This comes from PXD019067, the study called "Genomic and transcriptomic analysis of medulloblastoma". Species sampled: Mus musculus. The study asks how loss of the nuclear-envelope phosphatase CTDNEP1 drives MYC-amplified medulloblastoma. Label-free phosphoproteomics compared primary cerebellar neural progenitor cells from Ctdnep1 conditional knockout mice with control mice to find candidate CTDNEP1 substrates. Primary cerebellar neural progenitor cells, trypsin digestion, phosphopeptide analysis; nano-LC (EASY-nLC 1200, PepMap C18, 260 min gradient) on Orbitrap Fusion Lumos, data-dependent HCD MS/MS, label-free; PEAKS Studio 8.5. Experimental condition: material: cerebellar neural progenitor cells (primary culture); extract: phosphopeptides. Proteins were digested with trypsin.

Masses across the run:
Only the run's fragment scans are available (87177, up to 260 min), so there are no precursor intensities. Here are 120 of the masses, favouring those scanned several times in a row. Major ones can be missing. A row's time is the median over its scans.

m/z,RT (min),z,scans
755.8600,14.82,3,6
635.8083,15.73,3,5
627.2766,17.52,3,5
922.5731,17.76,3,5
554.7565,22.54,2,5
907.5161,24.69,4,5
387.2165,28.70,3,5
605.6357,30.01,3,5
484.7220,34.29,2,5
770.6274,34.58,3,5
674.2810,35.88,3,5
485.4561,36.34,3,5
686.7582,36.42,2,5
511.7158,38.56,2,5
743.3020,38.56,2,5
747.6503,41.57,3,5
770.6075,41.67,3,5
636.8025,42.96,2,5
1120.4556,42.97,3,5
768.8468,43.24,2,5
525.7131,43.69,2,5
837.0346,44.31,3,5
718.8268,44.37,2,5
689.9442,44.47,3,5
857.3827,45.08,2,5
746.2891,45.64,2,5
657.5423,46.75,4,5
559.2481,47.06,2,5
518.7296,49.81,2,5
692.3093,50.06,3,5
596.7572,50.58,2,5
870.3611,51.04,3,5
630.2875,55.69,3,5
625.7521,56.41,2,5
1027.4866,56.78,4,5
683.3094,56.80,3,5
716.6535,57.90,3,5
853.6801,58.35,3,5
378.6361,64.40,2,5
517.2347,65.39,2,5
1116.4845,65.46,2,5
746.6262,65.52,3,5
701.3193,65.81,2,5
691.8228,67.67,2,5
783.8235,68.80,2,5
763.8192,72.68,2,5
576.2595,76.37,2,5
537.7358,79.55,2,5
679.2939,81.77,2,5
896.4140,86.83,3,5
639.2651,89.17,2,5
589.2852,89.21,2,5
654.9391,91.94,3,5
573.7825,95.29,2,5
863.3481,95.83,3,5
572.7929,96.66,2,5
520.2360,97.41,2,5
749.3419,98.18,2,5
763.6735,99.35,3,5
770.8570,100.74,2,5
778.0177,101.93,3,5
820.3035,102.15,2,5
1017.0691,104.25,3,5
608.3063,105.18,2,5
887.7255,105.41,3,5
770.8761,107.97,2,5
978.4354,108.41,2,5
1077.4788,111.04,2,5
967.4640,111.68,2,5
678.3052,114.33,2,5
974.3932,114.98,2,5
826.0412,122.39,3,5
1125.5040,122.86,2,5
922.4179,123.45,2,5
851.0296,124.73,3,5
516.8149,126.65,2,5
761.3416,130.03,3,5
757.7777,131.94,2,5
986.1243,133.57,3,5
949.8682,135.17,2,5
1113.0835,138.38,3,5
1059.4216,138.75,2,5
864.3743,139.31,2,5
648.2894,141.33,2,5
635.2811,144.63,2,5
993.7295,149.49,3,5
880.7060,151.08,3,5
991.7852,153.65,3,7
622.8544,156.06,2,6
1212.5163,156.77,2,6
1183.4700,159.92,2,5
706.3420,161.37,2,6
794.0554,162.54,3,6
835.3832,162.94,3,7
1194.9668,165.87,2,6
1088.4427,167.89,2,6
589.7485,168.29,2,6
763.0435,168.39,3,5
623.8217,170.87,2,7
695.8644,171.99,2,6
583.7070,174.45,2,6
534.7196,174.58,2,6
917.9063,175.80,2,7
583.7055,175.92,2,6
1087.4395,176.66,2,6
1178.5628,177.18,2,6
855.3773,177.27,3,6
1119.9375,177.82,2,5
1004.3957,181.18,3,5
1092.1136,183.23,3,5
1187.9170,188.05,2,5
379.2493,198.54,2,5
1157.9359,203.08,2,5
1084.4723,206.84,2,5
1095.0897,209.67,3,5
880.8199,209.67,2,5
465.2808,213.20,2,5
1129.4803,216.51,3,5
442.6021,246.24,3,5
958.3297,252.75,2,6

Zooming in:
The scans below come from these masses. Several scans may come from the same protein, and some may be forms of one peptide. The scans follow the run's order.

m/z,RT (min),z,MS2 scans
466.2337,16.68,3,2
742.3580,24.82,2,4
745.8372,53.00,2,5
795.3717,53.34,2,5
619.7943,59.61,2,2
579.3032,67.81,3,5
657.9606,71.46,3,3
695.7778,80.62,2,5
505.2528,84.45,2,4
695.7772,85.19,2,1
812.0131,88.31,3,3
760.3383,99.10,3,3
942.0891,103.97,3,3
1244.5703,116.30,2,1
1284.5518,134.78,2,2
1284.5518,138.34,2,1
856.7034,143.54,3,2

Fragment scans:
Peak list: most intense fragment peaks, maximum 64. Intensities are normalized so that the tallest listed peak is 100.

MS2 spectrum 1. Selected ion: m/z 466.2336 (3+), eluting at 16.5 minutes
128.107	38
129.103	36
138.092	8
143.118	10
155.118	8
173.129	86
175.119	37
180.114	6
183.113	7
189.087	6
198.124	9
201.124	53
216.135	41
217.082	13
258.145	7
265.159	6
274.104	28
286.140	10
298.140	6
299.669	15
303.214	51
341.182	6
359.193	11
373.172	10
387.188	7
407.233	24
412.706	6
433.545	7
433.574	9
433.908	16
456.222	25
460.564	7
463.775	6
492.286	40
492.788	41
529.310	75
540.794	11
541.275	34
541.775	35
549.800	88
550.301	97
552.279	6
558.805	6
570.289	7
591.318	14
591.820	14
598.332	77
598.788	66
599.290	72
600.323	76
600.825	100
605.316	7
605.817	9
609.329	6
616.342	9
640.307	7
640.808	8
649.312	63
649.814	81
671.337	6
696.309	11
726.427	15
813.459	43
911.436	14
Interpreted peaks: 175.119 = y(1); 303.214 = y(2); 529.310 = y(4); 265.159 = y(4)++; 696.309 = y(5); 412.706 = y(6)++; 911.436 = y(7); 456.222 = y(7)++; 541.275 = y(9)++; 598.788 = y(10)++; 649.312 = y(11)++; 201.124 = b(2); 373.172 = b(4); 598.332 = y(5)-H3PO4; 299.669 = y(5)-H3PO4++; 726.427 = y(6)-H3PO4; 813.459 = y(7)-H3PO4; 407.233 = y(7)-H3PO4++; 463.775 = y(8)-H3PO4++; 492.286 = y(9)-H3PO4++; 549.800 = y(10)-H3PO4++; 600.323 = y(11)-H3PO4++; 640.307 = y(11)-H2O++; 183.113 = b(2)-H2O; 298.140 = b(3)-H2O; 173.129 = a(2); 433.574 = parent-H3PO4+++; 189.087 = int. TD-CO; 198.124 = int. SK-H2O; 216.135 = int. SK; 217.082 = int. TD; 258.145 = int. EK; 274.104 = int. TDG; 286.140 = int. DGI; 387.188 = int. TDGI; 492.788 = y(9)-H3PO4++ isotope; 541.775 = y(9)++ isotope; 550.301 = y(10)-H3PO4++ isotope; 599.290 = y(10)++ isotope; 600.825 = y(11)-H3PO4++ isotope; 640.808 = y(11)-H2O++ isotope; 649.814 = y(11)++ isotope
Best candidate: VTDGISKS[+79.9663]PEKR 99%

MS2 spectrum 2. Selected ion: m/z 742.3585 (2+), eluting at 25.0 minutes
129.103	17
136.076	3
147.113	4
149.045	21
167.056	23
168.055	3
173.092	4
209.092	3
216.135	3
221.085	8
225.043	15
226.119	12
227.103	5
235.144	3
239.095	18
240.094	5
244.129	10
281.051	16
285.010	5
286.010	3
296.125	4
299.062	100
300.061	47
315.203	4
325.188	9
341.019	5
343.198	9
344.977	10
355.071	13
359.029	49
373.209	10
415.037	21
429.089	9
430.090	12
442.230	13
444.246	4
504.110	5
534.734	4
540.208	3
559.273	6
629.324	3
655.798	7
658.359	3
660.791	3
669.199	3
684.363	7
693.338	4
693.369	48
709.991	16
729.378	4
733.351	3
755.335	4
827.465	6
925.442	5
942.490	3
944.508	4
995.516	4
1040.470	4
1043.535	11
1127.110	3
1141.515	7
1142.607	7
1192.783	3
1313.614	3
Interpreted peaks: 147.113 = y(1); 373.209 = y(3); 540.208 = y(4); 755.335 = y(6); 925.442 = y(8); 1040.470 = y(9); 1141.515 = y(10); 244.129 = b(2); 343.198 = b(3); 444.246 = b(4); 559.273 = b(5); 729.378 = b(7); 944.508 = b(9); 129.103 = y(1)-H2O; 442.230 = y(4)-H3PO4; 827.465 = y(8)-H3PO4; 942.490 = y(9)-H3PO4; 1043.535 = y(10)-H3PO4; 1142.607 = y(11)-H3PO4; 226.119 = b(2)-H2O; 227.103 = b(2)-NH3; 325.188 = b(3)-H2O; 660.791 = b(12)-NH3++; 216.135 = a(2); 315.203 = a(3); 693.369 = parent-H3PO4++; 733.351 = parent-H2O++
Best candidate: DKVTDGISKS[+79.9663]PEK 99%

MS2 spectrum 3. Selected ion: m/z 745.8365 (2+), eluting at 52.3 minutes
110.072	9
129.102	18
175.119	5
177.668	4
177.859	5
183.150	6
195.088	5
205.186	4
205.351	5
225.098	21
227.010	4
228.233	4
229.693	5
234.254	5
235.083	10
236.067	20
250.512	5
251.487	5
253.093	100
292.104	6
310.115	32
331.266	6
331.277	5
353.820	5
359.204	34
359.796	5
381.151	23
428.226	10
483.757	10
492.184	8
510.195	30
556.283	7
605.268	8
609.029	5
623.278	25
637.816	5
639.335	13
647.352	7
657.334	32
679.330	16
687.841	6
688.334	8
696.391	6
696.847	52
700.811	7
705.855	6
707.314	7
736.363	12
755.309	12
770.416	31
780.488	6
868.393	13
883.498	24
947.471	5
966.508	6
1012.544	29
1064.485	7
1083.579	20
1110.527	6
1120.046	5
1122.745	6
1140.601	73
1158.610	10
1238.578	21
Interpreted peaks: 175.119 = y(1); 359.204 = y(3); 755.309 = y(6); 868.393 = y(7); 1110.527 = y(9); 1238.578 = y(11); 253.093 = b(2); 310.115 = b(3); 381.151 = b(4); 510.195 = b(5); 623.278 = b(6); 736.363 = b(7); 428.226 = y(4)-H3PO4; 556.283 = y(5)-H3PO4; 657.334 = y(6)-H3PO4; 770.416 = y(7)-H3PO4; 883.498 = y(8)-H3PO4; 1012.544 = y(9)-H3PO4; 1083.579 = y(10)-H3PO4; 1140.601 = y(11)-H3PO4; 639.335 = y(12)-H3PO4++; 235.083 = b(2)-H2O; 292.104 = b(3)-H2O; 492.184 = b(5)-H2O; 605.268 = b(6)-H2O; 225.098 = a(2); 696.847 = parent-H3PO4++; 195.088 = int. HG; 110.072 = immonium H
Best candidate: DHGAEIITQS[+79.9663]PSR 98%

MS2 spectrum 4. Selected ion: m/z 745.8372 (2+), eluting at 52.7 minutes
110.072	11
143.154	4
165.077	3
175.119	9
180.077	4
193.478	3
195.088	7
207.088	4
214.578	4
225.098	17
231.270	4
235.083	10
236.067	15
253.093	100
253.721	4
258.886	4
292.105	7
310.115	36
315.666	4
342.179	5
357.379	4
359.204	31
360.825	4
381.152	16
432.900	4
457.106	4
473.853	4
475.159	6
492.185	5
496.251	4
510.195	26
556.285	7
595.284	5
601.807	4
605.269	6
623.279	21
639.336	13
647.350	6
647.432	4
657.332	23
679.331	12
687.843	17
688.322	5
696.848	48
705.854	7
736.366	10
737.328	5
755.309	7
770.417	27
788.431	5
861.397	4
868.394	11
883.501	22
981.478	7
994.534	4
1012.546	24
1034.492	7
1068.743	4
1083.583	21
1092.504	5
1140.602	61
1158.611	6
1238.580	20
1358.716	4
The same precursor as scan 3 and at about the same time. The peaks in common include that scan's b(5), b(6), b(7), y(1), y(3), y(6), y(7) and y(11).
Interpreted peaks: 175.119 = y(1); 359.204 = y(3); 755.309 = y(6); 868.394 = y(7); 981.478 = y(8); 1238.580 = y(11); 688.322 = y(12)++; 253.093 = b(2); 310.115 = b(3); 381.152 = b(4); 510.195 = b(5); 623.279 = b(6); 736.366 = b(7); 342.179 = y(3)-NH3; 556.285 = y(5)-H3PO4; 657.332 = y(6)-H3PO4; 770.417 = y(7)-H3PO4; 883.501 = y(8)-H3PO4; 1012.546 = y(9)-H3PO4; 1092.504 = y(9)-H2O; 1083.583 = y(10)-H3PO4; 1140.602 = y(11)-H3PO4; 639.336 = y(12)-H3PO4++; 235.083 = b(2)-H2O; 292.105 = b(3)-H2O; 492.185 = b(5)-H2O; 605.269 = b(6)-H2O; 1034.492 = b(10)-H3PO4; 225.098 = a(2); 595.284 = a(6); 696.848 = parent-H3PO4++; 737.328 = parent-NH3++; 195.088 = int. HG; 110.072 = immonium H
Best candidate: DHGAEIITQS[+79.9663]PSR 95%

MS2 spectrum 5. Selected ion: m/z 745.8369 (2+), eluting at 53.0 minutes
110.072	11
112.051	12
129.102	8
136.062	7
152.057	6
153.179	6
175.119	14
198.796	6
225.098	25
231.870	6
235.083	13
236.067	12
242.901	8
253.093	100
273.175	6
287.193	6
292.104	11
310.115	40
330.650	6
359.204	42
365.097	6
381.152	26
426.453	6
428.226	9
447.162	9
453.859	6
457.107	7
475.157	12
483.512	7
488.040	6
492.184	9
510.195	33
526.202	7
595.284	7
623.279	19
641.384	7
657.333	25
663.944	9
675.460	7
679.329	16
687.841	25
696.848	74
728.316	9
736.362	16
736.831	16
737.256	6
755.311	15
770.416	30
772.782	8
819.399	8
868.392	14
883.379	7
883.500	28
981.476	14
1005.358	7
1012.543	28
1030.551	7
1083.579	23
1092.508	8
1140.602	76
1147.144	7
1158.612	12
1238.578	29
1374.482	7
Same precursor as scan 4 and at about the same time. Recurring here: scan 4's b(6), b(7), y(1), y(3), y(6), y(7), y(8) and y(11).
Interpreted peaks: 175.119 = y(1); 359.204 = y(3); 526.202 = y(4); 755.311 = y(6); 868.392 = y(7); 981.476 = y(8); 1238.578 = y(11); 253.093 = b(2); 310.115 = b(3); 381.152 = b(4); 510.195 = b(5); 623.279 = b(6); 736.362 = b(7); 428.226 = y(4)-H3PO4; 657.333 = y(6)-H3PO4; 770.416 = y(7)-H3PO4; 883.500 = y(8)-H3PO4; 1012.543 = y(9)-H3PO4; 1092.508 = y(9)-H2O; 1083.579 = y(10)-H3PO4; 1140.602 = y(11)-H3PO4; 235.083 = b(2)-H2O; 292.104 = b(3)-H2O; 492.184 = b(5)-H2O; 819.399 = b(8)-H2O; 225.098 = a(2); 595.284 = a(6); 696.848 = parent-H3PO4++; 736.831 = parent-H2O++; 110.072 = immonium H
Best candidate: DHGAEIITQS[+79.9663]PSR 99%

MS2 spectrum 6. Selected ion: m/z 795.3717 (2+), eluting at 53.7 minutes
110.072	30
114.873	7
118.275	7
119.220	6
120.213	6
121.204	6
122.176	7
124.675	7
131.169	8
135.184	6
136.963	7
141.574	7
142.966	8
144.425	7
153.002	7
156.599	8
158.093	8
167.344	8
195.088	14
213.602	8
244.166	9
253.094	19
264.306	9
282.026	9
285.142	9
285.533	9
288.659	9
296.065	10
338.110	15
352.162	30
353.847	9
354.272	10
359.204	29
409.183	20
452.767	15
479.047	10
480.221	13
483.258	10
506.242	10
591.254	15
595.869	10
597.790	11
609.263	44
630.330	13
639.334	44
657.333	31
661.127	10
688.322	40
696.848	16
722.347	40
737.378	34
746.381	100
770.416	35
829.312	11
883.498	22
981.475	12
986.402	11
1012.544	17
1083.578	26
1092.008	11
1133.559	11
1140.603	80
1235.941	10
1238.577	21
Against scan 4, this peptide measures about 99.07 Da heavier. Shared peaks include that scan's y(3), y(8), y(11) and y(12)++. Shifted by that mass: that scan's b(2) to 352.162 (b(3) here), b(3) to 409.183 (b(4) here), b(4) to 480.221 (b(5) here), b(5) to 609.263 (b(6) here), b(6) to 722.347 (b(7) here).
Interpreted peaks: 359.204 = y(3); 981.475 = y(8); 1238.577 = y(11); 688.322 = y(12)++; 352.162 = b(3); 409.183 = b(4); 480.221 = b(5); 609.263 = b(6); 722.347 = b(7); 158.093 = y(1)-NH3; 657.333 = y(6)-H3PO4; 770.416 = y(7)-H3PO4; 883.498 = y(8)-H3PO4; 1012.544 = y(9)-H3PO4; 1083.578 = y(10)-H3PO4; 1140.603 = y(11)-H3PO4; 639.334 = y(12)-H3PO4++; 696.848 = y(13)-H3PO4++; 591.254 = b(6)-H2O; 1133.559 = b(11)-H3PO4; 746.381 = parent-H3PO4++; 195.088 = int. HG; 253.094 = int. DH; 296.065 = int. QS[+79.9663]; 110.072 = immonium H
Best candidate: VDHGAEIITQS[+79.9663]PSR 75% or VDHGAEIIT[+79.9663]QSPSR 25%
The peaks do not settle the modification site.

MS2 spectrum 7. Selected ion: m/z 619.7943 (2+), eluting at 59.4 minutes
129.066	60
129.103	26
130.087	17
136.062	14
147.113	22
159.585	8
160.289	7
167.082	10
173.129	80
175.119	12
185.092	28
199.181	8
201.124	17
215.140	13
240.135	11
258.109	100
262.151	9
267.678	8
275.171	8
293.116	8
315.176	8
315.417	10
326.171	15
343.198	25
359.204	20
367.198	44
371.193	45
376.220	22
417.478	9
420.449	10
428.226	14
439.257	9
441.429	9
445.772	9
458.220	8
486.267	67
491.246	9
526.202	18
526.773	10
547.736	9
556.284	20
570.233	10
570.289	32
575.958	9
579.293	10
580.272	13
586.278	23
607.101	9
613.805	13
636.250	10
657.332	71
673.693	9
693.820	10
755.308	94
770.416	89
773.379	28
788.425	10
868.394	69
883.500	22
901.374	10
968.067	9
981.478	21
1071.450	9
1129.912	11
Relative to scan 3, the neutral mass is about 252.08 Da lighter. Shared peaks include that scan's y(1), y(3), y(6) and y(7). Shifted by that mass: that scan's b(4) to 129.066 (b(2) here), b(5) to 258.109 (b(3) here), b(6) to 371.193 (b(4) here).
Interpreted peaks: 175.119 = y(1); 262.151 = y(2); 359.204 = y(3); 526.202 = y(4); 755.308 = y(6); 868.394 = y(7); 981.478 = y(8); 491.246 = y(8)++; 129.066 = b(2); 258.109 = b(3); 371.193 = b(4); 428.226 = y(4)-H3PO4; 556.284 = y(5)-H3PO4; 636.250 = y(5)-H2O; 657.332 = y(6)-H3PO4; 770.416 = y(7)-H3PO4; 883.500 = y(8)-H3PO4; 343.198 = a(4); 167.082 = int. PS-H2O; 185.092 = int. PS; 215.140 = int. IT
Best candidate: GAEIITQS[+79.9663]PSR 99%

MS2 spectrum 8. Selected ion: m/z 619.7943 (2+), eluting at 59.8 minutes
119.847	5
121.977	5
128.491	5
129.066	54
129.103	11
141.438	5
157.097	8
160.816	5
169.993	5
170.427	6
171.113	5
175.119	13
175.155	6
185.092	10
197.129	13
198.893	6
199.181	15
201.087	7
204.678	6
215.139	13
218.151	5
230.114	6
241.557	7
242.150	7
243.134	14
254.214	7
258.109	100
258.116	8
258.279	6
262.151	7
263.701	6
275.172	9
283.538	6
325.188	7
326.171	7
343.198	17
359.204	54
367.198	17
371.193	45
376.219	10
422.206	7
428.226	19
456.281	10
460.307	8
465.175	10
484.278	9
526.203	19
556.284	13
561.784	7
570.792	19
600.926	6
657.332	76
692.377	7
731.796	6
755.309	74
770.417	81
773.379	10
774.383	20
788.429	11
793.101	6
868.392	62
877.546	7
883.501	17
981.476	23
Same precursor as scan 7 and at about the same time. Shared peaks include that scan's b(4), y(1), y(2), y(3), y(4), y(6), y(7) and y(8).
Interpreted peaks: 175.119 = y(1); 262.151 = y(2); 359.204 = y(3); 526.203 = y(4); 755.309 = y(6); 868.392 = y(7); 981.476 = y(8); 129.066 = b(2); 258.109 = b(3); 371.193 = b(4); 484.278 = b(5); 428.226 = y(4)-H3PO4; 556.284 = y(5)-H3PO4; 657.332 = y(6)-H3PO4; 770.417 = y(7)-H3PO4; 883.501 = y(8)-H3PO4; 230.114 = a(3); 343.198 = a(4); 456.281 = a(5); 157.097 = int. PS-CO; 185.092 = int. PS; 197.129 = int. IT-H2O; 201.087 = int. AE; 215.139 = int. IT; 243.134 = int. EI
Best candidate: GAEIITQS[+79.9663]PSR 99%

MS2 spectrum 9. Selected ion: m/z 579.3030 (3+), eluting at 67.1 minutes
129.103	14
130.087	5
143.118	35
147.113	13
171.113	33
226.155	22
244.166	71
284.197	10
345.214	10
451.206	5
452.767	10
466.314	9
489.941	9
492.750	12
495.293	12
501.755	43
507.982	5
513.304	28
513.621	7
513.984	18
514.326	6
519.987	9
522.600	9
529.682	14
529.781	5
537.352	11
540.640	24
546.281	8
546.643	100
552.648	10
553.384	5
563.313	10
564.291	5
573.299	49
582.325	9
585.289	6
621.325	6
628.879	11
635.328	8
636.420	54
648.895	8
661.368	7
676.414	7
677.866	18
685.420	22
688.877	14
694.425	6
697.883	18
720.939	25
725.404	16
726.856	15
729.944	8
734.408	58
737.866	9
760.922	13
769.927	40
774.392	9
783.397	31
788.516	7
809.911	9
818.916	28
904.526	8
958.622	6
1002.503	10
Interpreted peaks: 147.113 = y(1); 244.166 = y(2); 345.214 = y(3); 513.304 = y(5); 1002.503 = y(9); 501.755 = y(9)++; 726.856 = y(12)++; 783.397 = y(13)++; 522.600 = y(13)+++; 818.916 = y(14)++; 546.281 = y(14)+++; 171.113 = b(2); 284.197 = b(3); 553.384 = b(5); 129.103 = y(1)-H2O; 130.087 = y(1)-NH3; 226.155 = y(2)-H2O; 495.293 = y(5)-H2O; 582.325 = y(6)-H3PO4; 904.526 = y(9)-H3PO4; 452.767 = y(9)-H3PO4++; 492.750 = y(9)-H2O++; 621.325 = y(11)-H3PO4++; 677.866 = y(12)-H3PO4++; 774.392 = y(13)-H2O++; 769.927 = y(14)-H3PO4++; 809.911 = y(14)-H2O++; 636.420 = b(6)-H3PO4; 958.622 = b(9)-H3PO4; 563.313 = b(10)-H3PO4++; 697.883 = b(13)-H3PO4++; 737.866 = b(13)-H2O++; 143.118 = a(2); 546.643 = parent-H3PO4+++; 573.299 = parent-H2O+++; 451.206 = int. IRT[+79.9663]; 564.291 = int. IIRT[+79.9663]
Best candidate: VAIIRT[+79.9663]PPKS[+79.9663]PATPK 99%

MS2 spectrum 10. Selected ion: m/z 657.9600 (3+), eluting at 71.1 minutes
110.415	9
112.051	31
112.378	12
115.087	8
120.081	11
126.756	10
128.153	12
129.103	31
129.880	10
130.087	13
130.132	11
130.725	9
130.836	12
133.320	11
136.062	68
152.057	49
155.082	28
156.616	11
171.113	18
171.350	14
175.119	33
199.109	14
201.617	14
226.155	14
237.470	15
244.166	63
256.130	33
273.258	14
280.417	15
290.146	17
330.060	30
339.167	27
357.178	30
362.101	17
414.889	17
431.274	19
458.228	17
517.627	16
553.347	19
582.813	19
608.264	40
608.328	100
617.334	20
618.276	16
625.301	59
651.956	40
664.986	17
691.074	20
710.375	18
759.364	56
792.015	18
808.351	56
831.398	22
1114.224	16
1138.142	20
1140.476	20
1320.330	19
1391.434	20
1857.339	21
Interpreted peaks: 244.166 = y(2); 808.351 = y(14)++; 199.109 = b(2); 256.130 = b(3); 357.178 = b(4); 129.103 = y(1)-H2O; 130.087 = y(1)-NH3; 226.155 = y(2)-H2O; 458.228 = y(8)-H3PO4++; 759.364 = y(14)-H3PO4++; 339.167 = b(4)-H2O; 171.113 = a(2); 625.301 = parent-H3PO4+++; 651.956 = parent-H2O+++
Best candidate: TPGTPGTPSYPRT[+79.9663]PGT[+79.9663]PK 60% or TPGTPGT[+79.9663]PSYPRT[+79.9663]PGTPK 10% or TPGTPGT[+79.9663]PSYPRTPGT[+79.9663]PK 5%
The peaks do not settle the modification site.

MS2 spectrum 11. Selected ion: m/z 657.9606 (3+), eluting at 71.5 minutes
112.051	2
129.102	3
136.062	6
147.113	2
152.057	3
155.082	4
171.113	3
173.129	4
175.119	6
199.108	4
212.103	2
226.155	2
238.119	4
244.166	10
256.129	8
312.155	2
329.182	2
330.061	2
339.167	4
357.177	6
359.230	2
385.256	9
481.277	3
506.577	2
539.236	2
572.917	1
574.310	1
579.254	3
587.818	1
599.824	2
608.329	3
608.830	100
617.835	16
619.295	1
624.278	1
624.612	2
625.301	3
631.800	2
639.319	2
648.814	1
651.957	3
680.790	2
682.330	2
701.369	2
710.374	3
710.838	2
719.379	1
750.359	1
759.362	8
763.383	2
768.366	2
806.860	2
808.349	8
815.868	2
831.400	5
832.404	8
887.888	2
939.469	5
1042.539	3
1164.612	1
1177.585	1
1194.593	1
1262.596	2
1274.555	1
Interpreted peaks: 147.113 = y(1); 244.166 = y(2); 579.254 = y(5); 680.790 = y(11)++; 808.349 = y(14)++; 572.917 = y(15)+++; 624.278 = y(17)+++; 199.108 = b(2); 256.129 = b(3); 357.177 = b(4); 129.102 = y(1)-H2O; 226.155 = y(2)-H2O; 481.277 = y(5)-H3PO4; 1262.596 = y(11)-H3PO4; 631.800 = y(11)-H3PO4++; 682.330 = y(12)-H3PO4++; 710.838 = y(13)-H3PO4++; 759.362 = y(14)-H3PO4++; 238.119 = b(3)-H2O; 339.167 = b(4)-H2O; 1194.593 = b(12)-H2O; 815.868 = b(16)-H3PO4++; 171.113 = a(2); 329.182 = a(4); 625.301 = parent-H3PO4+++; 651.957 = parent-H2O+++; 624.612 = y(17)+++ isotope
Best candidate: TPGTPGTPSYPRT[+79.9663]PGT[+79.9663]PK 35% or TPGTPGTPS[+79.9663]YPRTPGT[+79.9663]PK 35% or TPGTPGTPSY[+79.9663]PRTPGT[+79.9663]PK 20%
The peaks do not settle the modification site.

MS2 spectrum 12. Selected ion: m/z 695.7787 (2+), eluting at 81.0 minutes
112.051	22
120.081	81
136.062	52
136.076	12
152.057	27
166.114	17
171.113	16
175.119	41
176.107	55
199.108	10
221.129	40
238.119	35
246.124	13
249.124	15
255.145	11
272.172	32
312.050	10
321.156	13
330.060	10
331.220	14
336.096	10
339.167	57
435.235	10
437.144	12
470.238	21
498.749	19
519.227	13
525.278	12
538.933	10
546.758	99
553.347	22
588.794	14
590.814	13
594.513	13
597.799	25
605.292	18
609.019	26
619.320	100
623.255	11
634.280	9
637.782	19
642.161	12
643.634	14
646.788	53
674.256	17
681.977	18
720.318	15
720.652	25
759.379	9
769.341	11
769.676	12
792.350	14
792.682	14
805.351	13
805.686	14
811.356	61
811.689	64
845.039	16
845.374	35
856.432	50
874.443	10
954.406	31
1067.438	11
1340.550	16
Interpreted peaks: 175.119 = y(1); 272.172 = y(2); 435.235 = y(3); 619.320 = y(5); 954.406 = y(8); 199.108 = b(2); 437.144 = b(4); 255.145 = y(2)-NH3; 759.379 = y(7)-H3PO4; 856.432 = y(8)-H3PO4; 519.227 = y(9)-H3PO4++; 238.119 = b(3)-H2O; 339.167 = b(4)-H3PO4; 674.256 = b(7)-H3PO4; 171.113 = a(2); 646.788 = parent-H3PO4++; 336.096 = int. PGT[+79.9663]; 136.076 = immonium Y
Best candidate: TPGT[+79.9663]PGT[+79.9663]PSYPR 65% or T[+79.9663]PGTPGT[+79.9663]PSYPR 35%
The peaks do not settle the modification site.

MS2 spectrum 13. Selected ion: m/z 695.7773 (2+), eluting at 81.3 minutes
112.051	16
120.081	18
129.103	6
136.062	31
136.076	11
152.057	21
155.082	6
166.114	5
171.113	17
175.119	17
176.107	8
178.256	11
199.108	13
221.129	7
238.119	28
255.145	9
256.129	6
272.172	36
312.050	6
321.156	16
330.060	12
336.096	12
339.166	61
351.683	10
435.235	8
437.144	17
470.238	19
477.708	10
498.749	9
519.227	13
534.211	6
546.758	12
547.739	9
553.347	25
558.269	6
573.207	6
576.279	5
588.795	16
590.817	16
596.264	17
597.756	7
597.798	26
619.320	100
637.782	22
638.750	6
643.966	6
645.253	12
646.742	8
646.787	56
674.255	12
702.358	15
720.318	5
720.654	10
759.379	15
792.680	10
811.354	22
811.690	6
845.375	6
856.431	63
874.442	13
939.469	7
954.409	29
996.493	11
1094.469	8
Interpreted peaks: 175.119 = y(1); 272.172 = y(2); 435.235 = y(3); 619.320 = y(5); 954.409 = y(8); 477.708 = y(8)++; 645.253 = y(11)++; 199.108 = b(2); 256.129 = b(3); 437.144 = b(4); 255.145 = y(2)-NH3; 702.358 = y(6)-H3PO4; 351.683 = y(6)-H3PO4++; 759.379 = y(7)-H3PO4; 856.431 = y(8)-H3PO4; 519.227 = y(9)-H3PO4++; 1094.469 = y(10)-H3PO4; 547.739 = y(10)-H3PO4++; 596.264 = y(11)-H3PO4++; 238.119 = b(3)-H2O; 339.166 = b(4)-H3PO4; 573.207 = b(6)-H2O; 674.255 = b(7)-H3PO4; 171.113 = a(2); 646.787 = parent-H3PO4++; 155.082 = int. PG; 336.096 = int. PGT[+79.9663]; 136.076 = immonium Y
Best candidate: TPGT[+79.9663]PGT[+79.9663]PSYPR 99%

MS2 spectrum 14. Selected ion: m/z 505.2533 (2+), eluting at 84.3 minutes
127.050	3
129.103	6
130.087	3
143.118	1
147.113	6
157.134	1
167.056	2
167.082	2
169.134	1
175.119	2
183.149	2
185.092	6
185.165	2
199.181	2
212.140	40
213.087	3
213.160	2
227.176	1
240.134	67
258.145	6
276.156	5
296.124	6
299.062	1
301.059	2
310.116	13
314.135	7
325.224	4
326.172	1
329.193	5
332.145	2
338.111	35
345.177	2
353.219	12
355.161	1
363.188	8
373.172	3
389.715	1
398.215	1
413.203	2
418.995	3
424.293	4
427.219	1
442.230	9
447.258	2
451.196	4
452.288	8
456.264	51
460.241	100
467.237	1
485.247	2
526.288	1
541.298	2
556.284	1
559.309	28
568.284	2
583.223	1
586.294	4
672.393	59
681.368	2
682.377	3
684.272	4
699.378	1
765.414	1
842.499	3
Interpreted peaks: 147.113 = y(1); 276.156 = y(2); 363.188 = y(3); 460.241 = y(4); 559.309 = y(5); 672.393 = y(6); 842.499 = y(8); 338.111 = b(3); 451.196 = b(4); 129.103 = y(1)-H2O; 130.087 = y(1)-NH3; 258.145 = y(2)-H2O; 345.177 = y(3)-H2O; 442.230 = y(4)-H2O; 541.298 = y(5)-H2O; 127.050 = b(2)-H3PO4; 240.134 = b(3)-H3PO4; 353.219 = b(4)-H3PO4; 452.288 = b(5)-H3PO4; 765.414 = b(8)-H3PO4; 310.116 = a(3); 456.264 = parent-H3PO4++; 167.082 = int. PS-H2O; 185.092 = int. PS; 185.165 = int. LV-CO; 199.181 = int. IL-CO; 213.160 = int. LV; 227.176 = int. IL; 296.124 = int. PSE-H2O; 314.135 = int. PSE; 413.203 = int. VPSE
Best candidate: S[+79.9663]GILVPSEK 99%

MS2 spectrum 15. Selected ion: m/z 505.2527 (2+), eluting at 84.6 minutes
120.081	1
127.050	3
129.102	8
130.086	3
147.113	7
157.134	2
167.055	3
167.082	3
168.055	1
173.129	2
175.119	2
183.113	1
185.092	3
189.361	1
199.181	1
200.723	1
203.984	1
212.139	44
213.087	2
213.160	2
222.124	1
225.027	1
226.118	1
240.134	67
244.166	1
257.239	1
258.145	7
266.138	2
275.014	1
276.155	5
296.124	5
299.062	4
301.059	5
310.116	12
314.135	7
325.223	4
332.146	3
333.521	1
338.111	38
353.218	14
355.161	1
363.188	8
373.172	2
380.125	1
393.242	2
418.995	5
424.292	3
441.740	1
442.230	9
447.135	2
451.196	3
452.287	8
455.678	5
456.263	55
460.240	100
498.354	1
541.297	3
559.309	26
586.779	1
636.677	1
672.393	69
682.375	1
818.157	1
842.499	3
The same precursor as scan 14 and at about the same time. Shared peaks include that scan's b(4), y(1), y(2), y(3), y(4), y(5), y(6) and y(8).
Interpreted peaks: 147.113 = y(1); 276.155 = y(2); 363.188 = y(3); 460.240 = y(4); 559.309 = y(5); 672.393 = y(6); 393.242 = y(7)++; 842.499 = y(8); 225.027 = b(2); 338.111 = b(3); 451.196 = b(4); 129.102 = y(1)-H2O; 130.086 = y(1)-NH3; 258.145 = y(2)-H2O; 442.230 = y(4)-H2O; 541.297 = y(5)-H2O; 127.050 = b(2)-H3PO4; 240.134 = b(3)-H3PO4; 353.218 = b(4)-H3PO4; 452.287 = b(5)-H3PO4; 310.116 = a(3); 456.263 = parent-H3PO4++; 167.082 = int. PS-H2O; 185.092 = int. PS; 213.160 = int. LV; 296.124 = int. PSE-H2O; 314.135 = int. PSE
Best candidate: S[+79.9663]GILVPSEK 99%

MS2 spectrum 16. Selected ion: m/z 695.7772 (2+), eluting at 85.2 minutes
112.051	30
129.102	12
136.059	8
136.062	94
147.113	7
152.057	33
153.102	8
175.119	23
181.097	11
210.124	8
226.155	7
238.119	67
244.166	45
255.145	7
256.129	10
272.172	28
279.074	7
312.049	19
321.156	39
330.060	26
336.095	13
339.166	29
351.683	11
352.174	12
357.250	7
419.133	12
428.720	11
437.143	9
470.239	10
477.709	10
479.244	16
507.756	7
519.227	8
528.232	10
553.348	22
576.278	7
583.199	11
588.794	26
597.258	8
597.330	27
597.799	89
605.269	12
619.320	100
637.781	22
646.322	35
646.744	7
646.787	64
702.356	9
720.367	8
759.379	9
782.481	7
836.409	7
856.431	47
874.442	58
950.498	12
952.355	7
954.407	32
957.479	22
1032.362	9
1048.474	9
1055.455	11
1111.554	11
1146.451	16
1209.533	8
Same precursor as scan 13, but 4 min later. A modification may sit on another residue here, which would move the fragments between the two sites. Recurring here: scan 13's b(4), y(1), y(2), y(5), y(8) and y(8)++.
Interpreted peaks: 175.119 = y(1); 272.172 = y(2); 619.320 = y(5); 954.407 = y(8); 477.709 = y(8)++; 1055.455 = y(9); 528.232 = y(9)++; 1209.533 = y(11); 605.269 = y(11)++; 279.074 = b(2); 336.095 = b(3); 437.143 = b(4); 255.145 = y(2)-NH3; 702.356 = y(6)-H3PO4; 351.683 = y(6)-H3PO4++; 759.379 = y(7)-H3PO4; 856.431 = y(8)-H3PO4; 428.720 = y(8)-H3PO4++; 957.479 = y(9)-H3PO4; 479.244 = y(9)-H3PO4++; 519.227 = y(9)-H2O++; 507.756 = y(10)-H3PO4++; 1111.554 = y(11)-H3PO4; 181.097 = b(2)-H3PO4; 238.119 = b(3)-H3PO4; 339.166 = b(4)-H3PO4; 419.133 = b(4)-H2O; 646.787 = parent-H3PO4++; 256.129 = int. PGT
Best candidate: T[+79.9663]PGTPGT[+79.9663]PSYPR 99%

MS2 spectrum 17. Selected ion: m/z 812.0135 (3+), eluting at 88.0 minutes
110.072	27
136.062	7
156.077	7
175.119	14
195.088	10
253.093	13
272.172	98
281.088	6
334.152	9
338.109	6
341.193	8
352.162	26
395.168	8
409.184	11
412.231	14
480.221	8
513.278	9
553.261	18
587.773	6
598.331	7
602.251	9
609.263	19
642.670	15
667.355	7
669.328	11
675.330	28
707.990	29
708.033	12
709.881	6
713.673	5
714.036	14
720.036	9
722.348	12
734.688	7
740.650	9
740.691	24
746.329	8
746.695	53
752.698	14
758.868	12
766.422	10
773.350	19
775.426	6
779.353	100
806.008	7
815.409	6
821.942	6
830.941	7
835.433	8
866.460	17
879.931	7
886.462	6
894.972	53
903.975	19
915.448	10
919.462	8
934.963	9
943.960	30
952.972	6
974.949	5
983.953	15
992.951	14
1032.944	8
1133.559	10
Interpreted peaks: 175.119 = y(1); 272.172 = y(2); 602.251 = y(10)++; 740.650 = y(19)+++; 352.162 = b(3); 409.184 = b(4); 480.221 = b(5); 609.263 = b(6); 722.348 = b(7); 835.433 = b(8); 341.193 = y(3)-H3PO4; 412.231 = y(4)-H3PO4; 598.331 = y(6)-H3PO4; 553.261 = y(10)-H3PO4++; 992.951 = y(18)-H3PO4++; 334.152 = b(3)-H2O; 1133.559 = b(11)-H3PO4; 1032.944 = b(19)-H3PO4++; 779.353 = parent-H3PO4+++; 806.008 = parent-H2O+++; 195.088 = int. HG; 253.093 = int. DH; 338.109 = int. VAS[+79.9663]; 395.168 = int. HGAE; 110.072 = immonium H
Best candidate: VDHGAEIITQS[+79.9663]PS[+79.9663]RSSVAS[+79.9663]PR 50% or VDHGAEIITQS[+79.9663]PSRS[+79.9663]SVAS[+79.9663]PR 40%
The peaks do not settle the modification site.

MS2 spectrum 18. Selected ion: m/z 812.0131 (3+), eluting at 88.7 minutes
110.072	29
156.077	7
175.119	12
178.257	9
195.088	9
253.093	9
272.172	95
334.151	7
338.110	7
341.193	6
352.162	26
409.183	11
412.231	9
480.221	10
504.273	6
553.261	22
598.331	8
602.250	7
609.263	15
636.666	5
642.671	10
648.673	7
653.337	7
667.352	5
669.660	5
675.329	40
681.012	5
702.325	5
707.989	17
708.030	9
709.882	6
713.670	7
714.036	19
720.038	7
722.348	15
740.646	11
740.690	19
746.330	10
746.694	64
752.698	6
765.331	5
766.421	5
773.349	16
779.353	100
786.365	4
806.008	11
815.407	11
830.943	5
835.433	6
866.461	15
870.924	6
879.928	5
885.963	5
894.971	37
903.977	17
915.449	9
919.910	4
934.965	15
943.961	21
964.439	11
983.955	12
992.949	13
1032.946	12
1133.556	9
Interpreted peaks: 175.119 = y(1); 272.172 = y(2); 602.250 = y(10)++; 740.646 = y(19)+++; 352.162 = b(3); 409.183 = b(4); 480.221 = b(5); 609.263 = b(6); 722.348 = b(7); 835.433 = b(8); 786.365 = b(14)++; 341.193 = y(3)-H3PO4; 412.231 = y(4)-H3PO4; 598.331 = y(6)-H3PO4; 765.331 = y(7)-H3PO4; 553.261 = y(10)-H3PO4++; 964.439 = y(17)-H3PO4++; 992.949 = y(18)-H3PO4++; 334.151 = b(3)-H2O; 1133.556 = b(11)-H3PO4; 1032.946 = b(19)-H3PO4++; 779.353 = parent-H3PO4+++; 806.008 = parent-H2O+++; 195.088 = int. HG; 253.093 = int. DH; 338.110 = int. VAS[+79.9663]; 110.072 = immonium H
Best candidate: VDHGAEIITQS[+79.9663]PSRS[+79.9663]SVAS[+79.9663]PR 70% or VDHGAEIITQS[+79.9663]PSRSS[+79.9663]VAS[+79.9663]PR 10% or VDHGAEIITQS[+79.9663]PS[+79.9663]RSSVAS[+79.9663]PR 10%
The peaks do not settle the modification site.

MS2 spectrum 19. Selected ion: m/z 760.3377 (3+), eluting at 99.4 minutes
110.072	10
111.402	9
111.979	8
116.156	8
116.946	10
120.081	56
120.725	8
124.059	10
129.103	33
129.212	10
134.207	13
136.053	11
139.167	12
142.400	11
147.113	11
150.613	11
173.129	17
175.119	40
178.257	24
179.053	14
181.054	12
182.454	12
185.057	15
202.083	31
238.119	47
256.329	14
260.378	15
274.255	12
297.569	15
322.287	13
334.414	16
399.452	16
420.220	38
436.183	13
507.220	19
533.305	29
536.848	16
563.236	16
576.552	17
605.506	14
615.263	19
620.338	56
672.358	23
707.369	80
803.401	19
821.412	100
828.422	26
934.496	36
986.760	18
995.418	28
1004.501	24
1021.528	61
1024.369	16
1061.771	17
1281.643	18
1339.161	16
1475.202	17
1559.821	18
Interpreted peaks: 175.119 = y(1); 420.220 = y(4); 533.305 = y(5); 620.338 = y(6); 707.369 = y(7); 821.412 = y(8); 934.496 = y(9); 1021.528 = y(10); 1024.369 = b(9); 803.401 = y(8)-H2O; 1004.501 = y(10)-NH3; 507.220 = b(10)-H3PO4++; 129.103 = a(2); 202.083 = int. NS; 436.183 = int. NSFS; 120.081 = immonium F
Best candidate: GVS[+79.9663]GDREENSFSLNSSISSAR 98%

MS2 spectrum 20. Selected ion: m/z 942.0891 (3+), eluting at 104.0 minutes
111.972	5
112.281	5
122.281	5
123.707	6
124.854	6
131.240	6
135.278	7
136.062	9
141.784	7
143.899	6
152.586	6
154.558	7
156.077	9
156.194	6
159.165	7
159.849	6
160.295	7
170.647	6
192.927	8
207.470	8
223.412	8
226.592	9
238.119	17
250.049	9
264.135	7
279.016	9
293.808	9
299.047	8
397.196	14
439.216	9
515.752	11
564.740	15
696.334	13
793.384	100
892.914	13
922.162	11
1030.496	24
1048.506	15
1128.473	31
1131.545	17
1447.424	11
Interpreted peaks: 696.334 = y(6); 793.384 = y(7); 397.196 = y(7)++; 1128.473 = y(10); 564.740 = y(10)++; 1030.496 = y(10)-H3PO4; 515.752 = y(10)-H3PO4++; 1131.545 = y(11)-H3PO4
Best candidate: AGKSGTST[+79.9663]PTTPGSTAITPGT[+79.9663]PPSYSSR 15% or AGKSGTSTPTT[+79.9663]PGSTAITPGT[+79.9663]PPSYSSR 10% or AGKSGTS[+79.9663]TPTTPGSTAITPGT[+79.9663]PPSYSSR 10% or AGKS[+79.9663]GTSTPTTPGSTAITPGT[+79.9663]PPSYSSR 5%
The peaks do not settle the modification site.

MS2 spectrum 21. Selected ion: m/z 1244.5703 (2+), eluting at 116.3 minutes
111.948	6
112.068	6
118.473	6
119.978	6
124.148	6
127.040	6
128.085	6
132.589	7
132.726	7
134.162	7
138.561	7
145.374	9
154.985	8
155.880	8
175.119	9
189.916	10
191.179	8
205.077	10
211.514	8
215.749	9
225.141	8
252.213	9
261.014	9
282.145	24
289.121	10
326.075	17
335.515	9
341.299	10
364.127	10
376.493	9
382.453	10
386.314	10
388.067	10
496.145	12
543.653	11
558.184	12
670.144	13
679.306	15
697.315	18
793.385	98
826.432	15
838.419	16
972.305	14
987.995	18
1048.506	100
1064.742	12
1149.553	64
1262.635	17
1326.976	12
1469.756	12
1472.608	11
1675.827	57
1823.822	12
Interpreted peaks: 175.119 = y(1); 793.385 = y(7); 1048.506 = y(10); 1149.553 = y(11); 1262.635 = y(12); 1675.827 = y(17); 838.419 = y(17)++; 987.995 = y(20)++; 326.075 = b(3); 679.306 = y(6)-NH3; 496.145 = b(5)-H2O; 282.145 = int. PPS
Best candidate: S[+79.9663]GTSTPTTPGSTAITPGTPPSYSSR 45% or SGT[+79.9663]STPTTPGSTAITPGTPPSYSSR 25% or SGTST[+79.9663]PTTPGSTAITPGTPPSYSSR 10%
The peaks do not settle the modification site.

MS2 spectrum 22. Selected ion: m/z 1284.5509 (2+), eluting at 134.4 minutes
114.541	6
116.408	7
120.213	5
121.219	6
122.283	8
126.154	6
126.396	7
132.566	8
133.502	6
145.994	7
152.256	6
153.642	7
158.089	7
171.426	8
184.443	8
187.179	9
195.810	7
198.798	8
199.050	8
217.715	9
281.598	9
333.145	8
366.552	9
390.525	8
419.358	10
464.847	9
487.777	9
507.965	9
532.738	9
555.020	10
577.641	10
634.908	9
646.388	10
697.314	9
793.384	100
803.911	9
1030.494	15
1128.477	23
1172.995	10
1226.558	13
Interpreted peaks: 793.384 = y(7); 1128.477 = y(10); 333.145 = b(4); 1030.494 = y(10)-H3PO4
Best candidate: SGTSTPTT[+79.9663]PGSTAITPGT[+79.9663]PPSYSSR 15% or SGTST[+79.9663]PTTPGSTAITPGT[+79.9663]PPSYSSR 10% or SGTSTPTTPGSTAIT[+79.9663]PGT[+79.9663]PPSYSSR 5% or SGTSTPTTPGS[+79.9663]TAITPGT[+79.9663]PPSYSSR 5%
The peaks do not settle the modification site.

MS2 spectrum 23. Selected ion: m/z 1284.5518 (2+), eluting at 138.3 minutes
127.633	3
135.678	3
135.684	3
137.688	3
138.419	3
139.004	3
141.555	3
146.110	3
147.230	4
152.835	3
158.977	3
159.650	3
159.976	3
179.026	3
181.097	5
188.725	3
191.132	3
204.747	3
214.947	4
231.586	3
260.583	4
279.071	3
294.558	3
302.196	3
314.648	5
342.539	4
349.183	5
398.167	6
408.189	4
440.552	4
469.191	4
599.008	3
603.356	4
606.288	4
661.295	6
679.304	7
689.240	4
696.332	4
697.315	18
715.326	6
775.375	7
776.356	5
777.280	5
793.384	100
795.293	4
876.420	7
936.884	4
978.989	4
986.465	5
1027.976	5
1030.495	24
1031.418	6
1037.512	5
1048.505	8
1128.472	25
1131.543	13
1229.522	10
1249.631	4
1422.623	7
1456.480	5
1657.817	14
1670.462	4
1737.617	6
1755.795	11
Interpreted peaks: 349.183 = y(3); 696.332 = y(6); 793.384 = y(7); 1031.418 = y(9); 1128.472 = y(10); 1229.522 = y(11); 1755.795 = y(17); 1027.976 = y(20)++; 679.304 = y(6)-NH3; 775.375 = y(7)-H2O; 776.356 = y(7)-NH3; 876.420 = y(8)-H3PO4; 1030.495 = y(10)-H3PO4; 1131.543 = y(11)-H3PO4; 1657.817 = y(17)-H3PO4; 978.989 = y(20)-H3PO4++; 715.326 = b(8)-H3PO4; 795.293 = b(8)-H2O; 1422.623 = b(15)-H2O
Best candidate: SGTST[+79.9663]PTTPGSTAITPGT[+79.9663]PPSYSSR 40% or SGTS[+79.9663]TPTTPGSTAITPGT[+79.9663]PPSYSSR 20% or S[+79.9663]GTSTPTTPGSTAITPGT[+79.9663]PPSYSSR 15% or SGT[+79.9663]STPTTPGSTAITPGT[+79.9663]PPSYSSR 10%
The peaks do not settle the modification site.

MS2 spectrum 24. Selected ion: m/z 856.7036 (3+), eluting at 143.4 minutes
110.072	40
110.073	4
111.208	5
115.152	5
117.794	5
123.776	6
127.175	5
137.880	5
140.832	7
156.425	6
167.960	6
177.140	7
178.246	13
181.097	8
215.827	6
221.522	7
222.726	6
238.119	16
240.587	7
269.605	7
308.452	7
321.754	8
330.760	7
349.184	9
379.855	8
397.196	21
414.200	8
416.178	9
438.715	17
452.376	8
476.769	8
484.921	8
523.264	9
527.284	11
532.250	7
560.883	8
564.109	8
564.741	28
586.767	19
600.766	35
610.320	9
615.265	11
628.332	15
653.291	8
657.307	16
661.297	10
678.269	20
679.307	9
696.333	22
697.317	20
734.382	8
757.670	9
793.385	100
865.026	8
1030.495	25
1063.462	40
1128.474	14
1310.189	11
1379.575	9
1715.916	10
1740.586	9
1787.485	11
Interpreted peaks: 349.184 = y(3); 696.333 = y(6); 793.385 = y(7); 397.196 = y(7)++; 1128.474 = y(10); 564.741 = y(10)++; 615.265 = y(11)++; 679.307 = y(6)-NH3; 438.715 = y(8)-H3PO4++; 1030.495 = y(10)-H3PO4; 416.178 = b(5)-H3PO4; 414.200 = int. PGSTA; 527.284 = int. PGSTAI
Best candidate: SGTST[+79.9663]PTTPGSTAITPGT[+79.9663]PPSYSSR 25% or S[+79.9663]GTSTPTTPGSTAITPGT[+79.9663]PPSYSSR 15% or SGTSTPTT[+79.9663]PGSTAITPGT[+79.9663]PPSYSSR 15% or SGTS[+79.9663]TPTTPGSTAITPGT[+79.9663]PPSYSSR 10%
The peaks do not settle the modification site.

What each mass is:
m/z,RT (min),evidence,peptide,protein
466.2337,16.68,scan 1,VTDGISKS[+79.9663]PEKR,Map2
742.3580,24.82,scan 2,DKVTDGISKS[+79.9663]PEK,Map2
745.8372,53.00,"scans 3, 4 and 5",DHGAEIITQS[+79.9663]PSR,Map2
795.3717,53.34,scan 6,VDHGAEIITQS[+79.9663]PSR (site uncertain),Map2
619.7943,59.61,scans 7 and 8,GAEIITQS[+79.9663]PSR,Map2
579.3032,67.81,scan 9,VAIIRT[+79.9663]PPKS[+79.9663]PATPK,Map2
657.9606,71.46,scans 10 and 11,TPGTPGTPSYPRT[+79.9663]PGT[+79.9663]PK (uncertain),"Map2, if the peptide is right"
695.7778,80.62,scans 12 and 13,TPGT[+79.9663]PGT[+79.9663]PSYPR,Map2
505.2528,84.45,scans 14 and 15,S[+79.9663]GILVPSEK,Map2
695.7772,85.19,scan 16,T[+79.9663]PGTPGT[+79.9663]PSYPR,Map2
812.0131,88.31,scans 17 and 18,VDHGAEIITQS[+79.9663]PSRS[+79.9663]SVAS[+79.9663]PR (site uncertain),Map2
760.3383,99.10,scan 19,GVS[+79.9663]GDREENSFSLNSSISSAR,Map2
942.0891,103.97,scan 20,AGKSGTST[+79.9663]PTTPGSTAITPGT[+79.9663]PPSYSSR (only a guess),"Map2, if the peptide is right"
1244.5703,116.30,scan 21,S[+79.9663]GTSTPTTPGSTAITPGTPPSYSSR (site uncertain),Map2
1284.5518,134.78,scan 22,SGTSTPTT[+79.9663]PGSTAITPGT[+79.9663]PPSYSSR (only a guess),"Map2, if the peptide is right"
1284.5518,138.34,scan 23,SGTST[+79.9663]PTTPGSTAITPGT[+79.9663]PPSYSSR (site uncertain),Map2
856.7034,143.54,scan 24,SGTST[+79.9663]PTTPGSTAITPGT[+79.9663]PPSYSSR (only a guess),"Map2, if the peptide is right"

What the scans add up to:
- Scans 1, 2, 3, 4, 5, 6, 7, 8, 9, 11, 12, 13, 14, 15, 16, 17, 18, 19, 21 and 23: 12 peptides of Microtubule-associated protein 2 (Map2, P20357). These scans cover residues 1530-1543, 1558-1578, 1592-1643, 1645-1659 and 1773-1793 of its 1828 residues. Scans 10, 20, 22 and 24 may belong here too.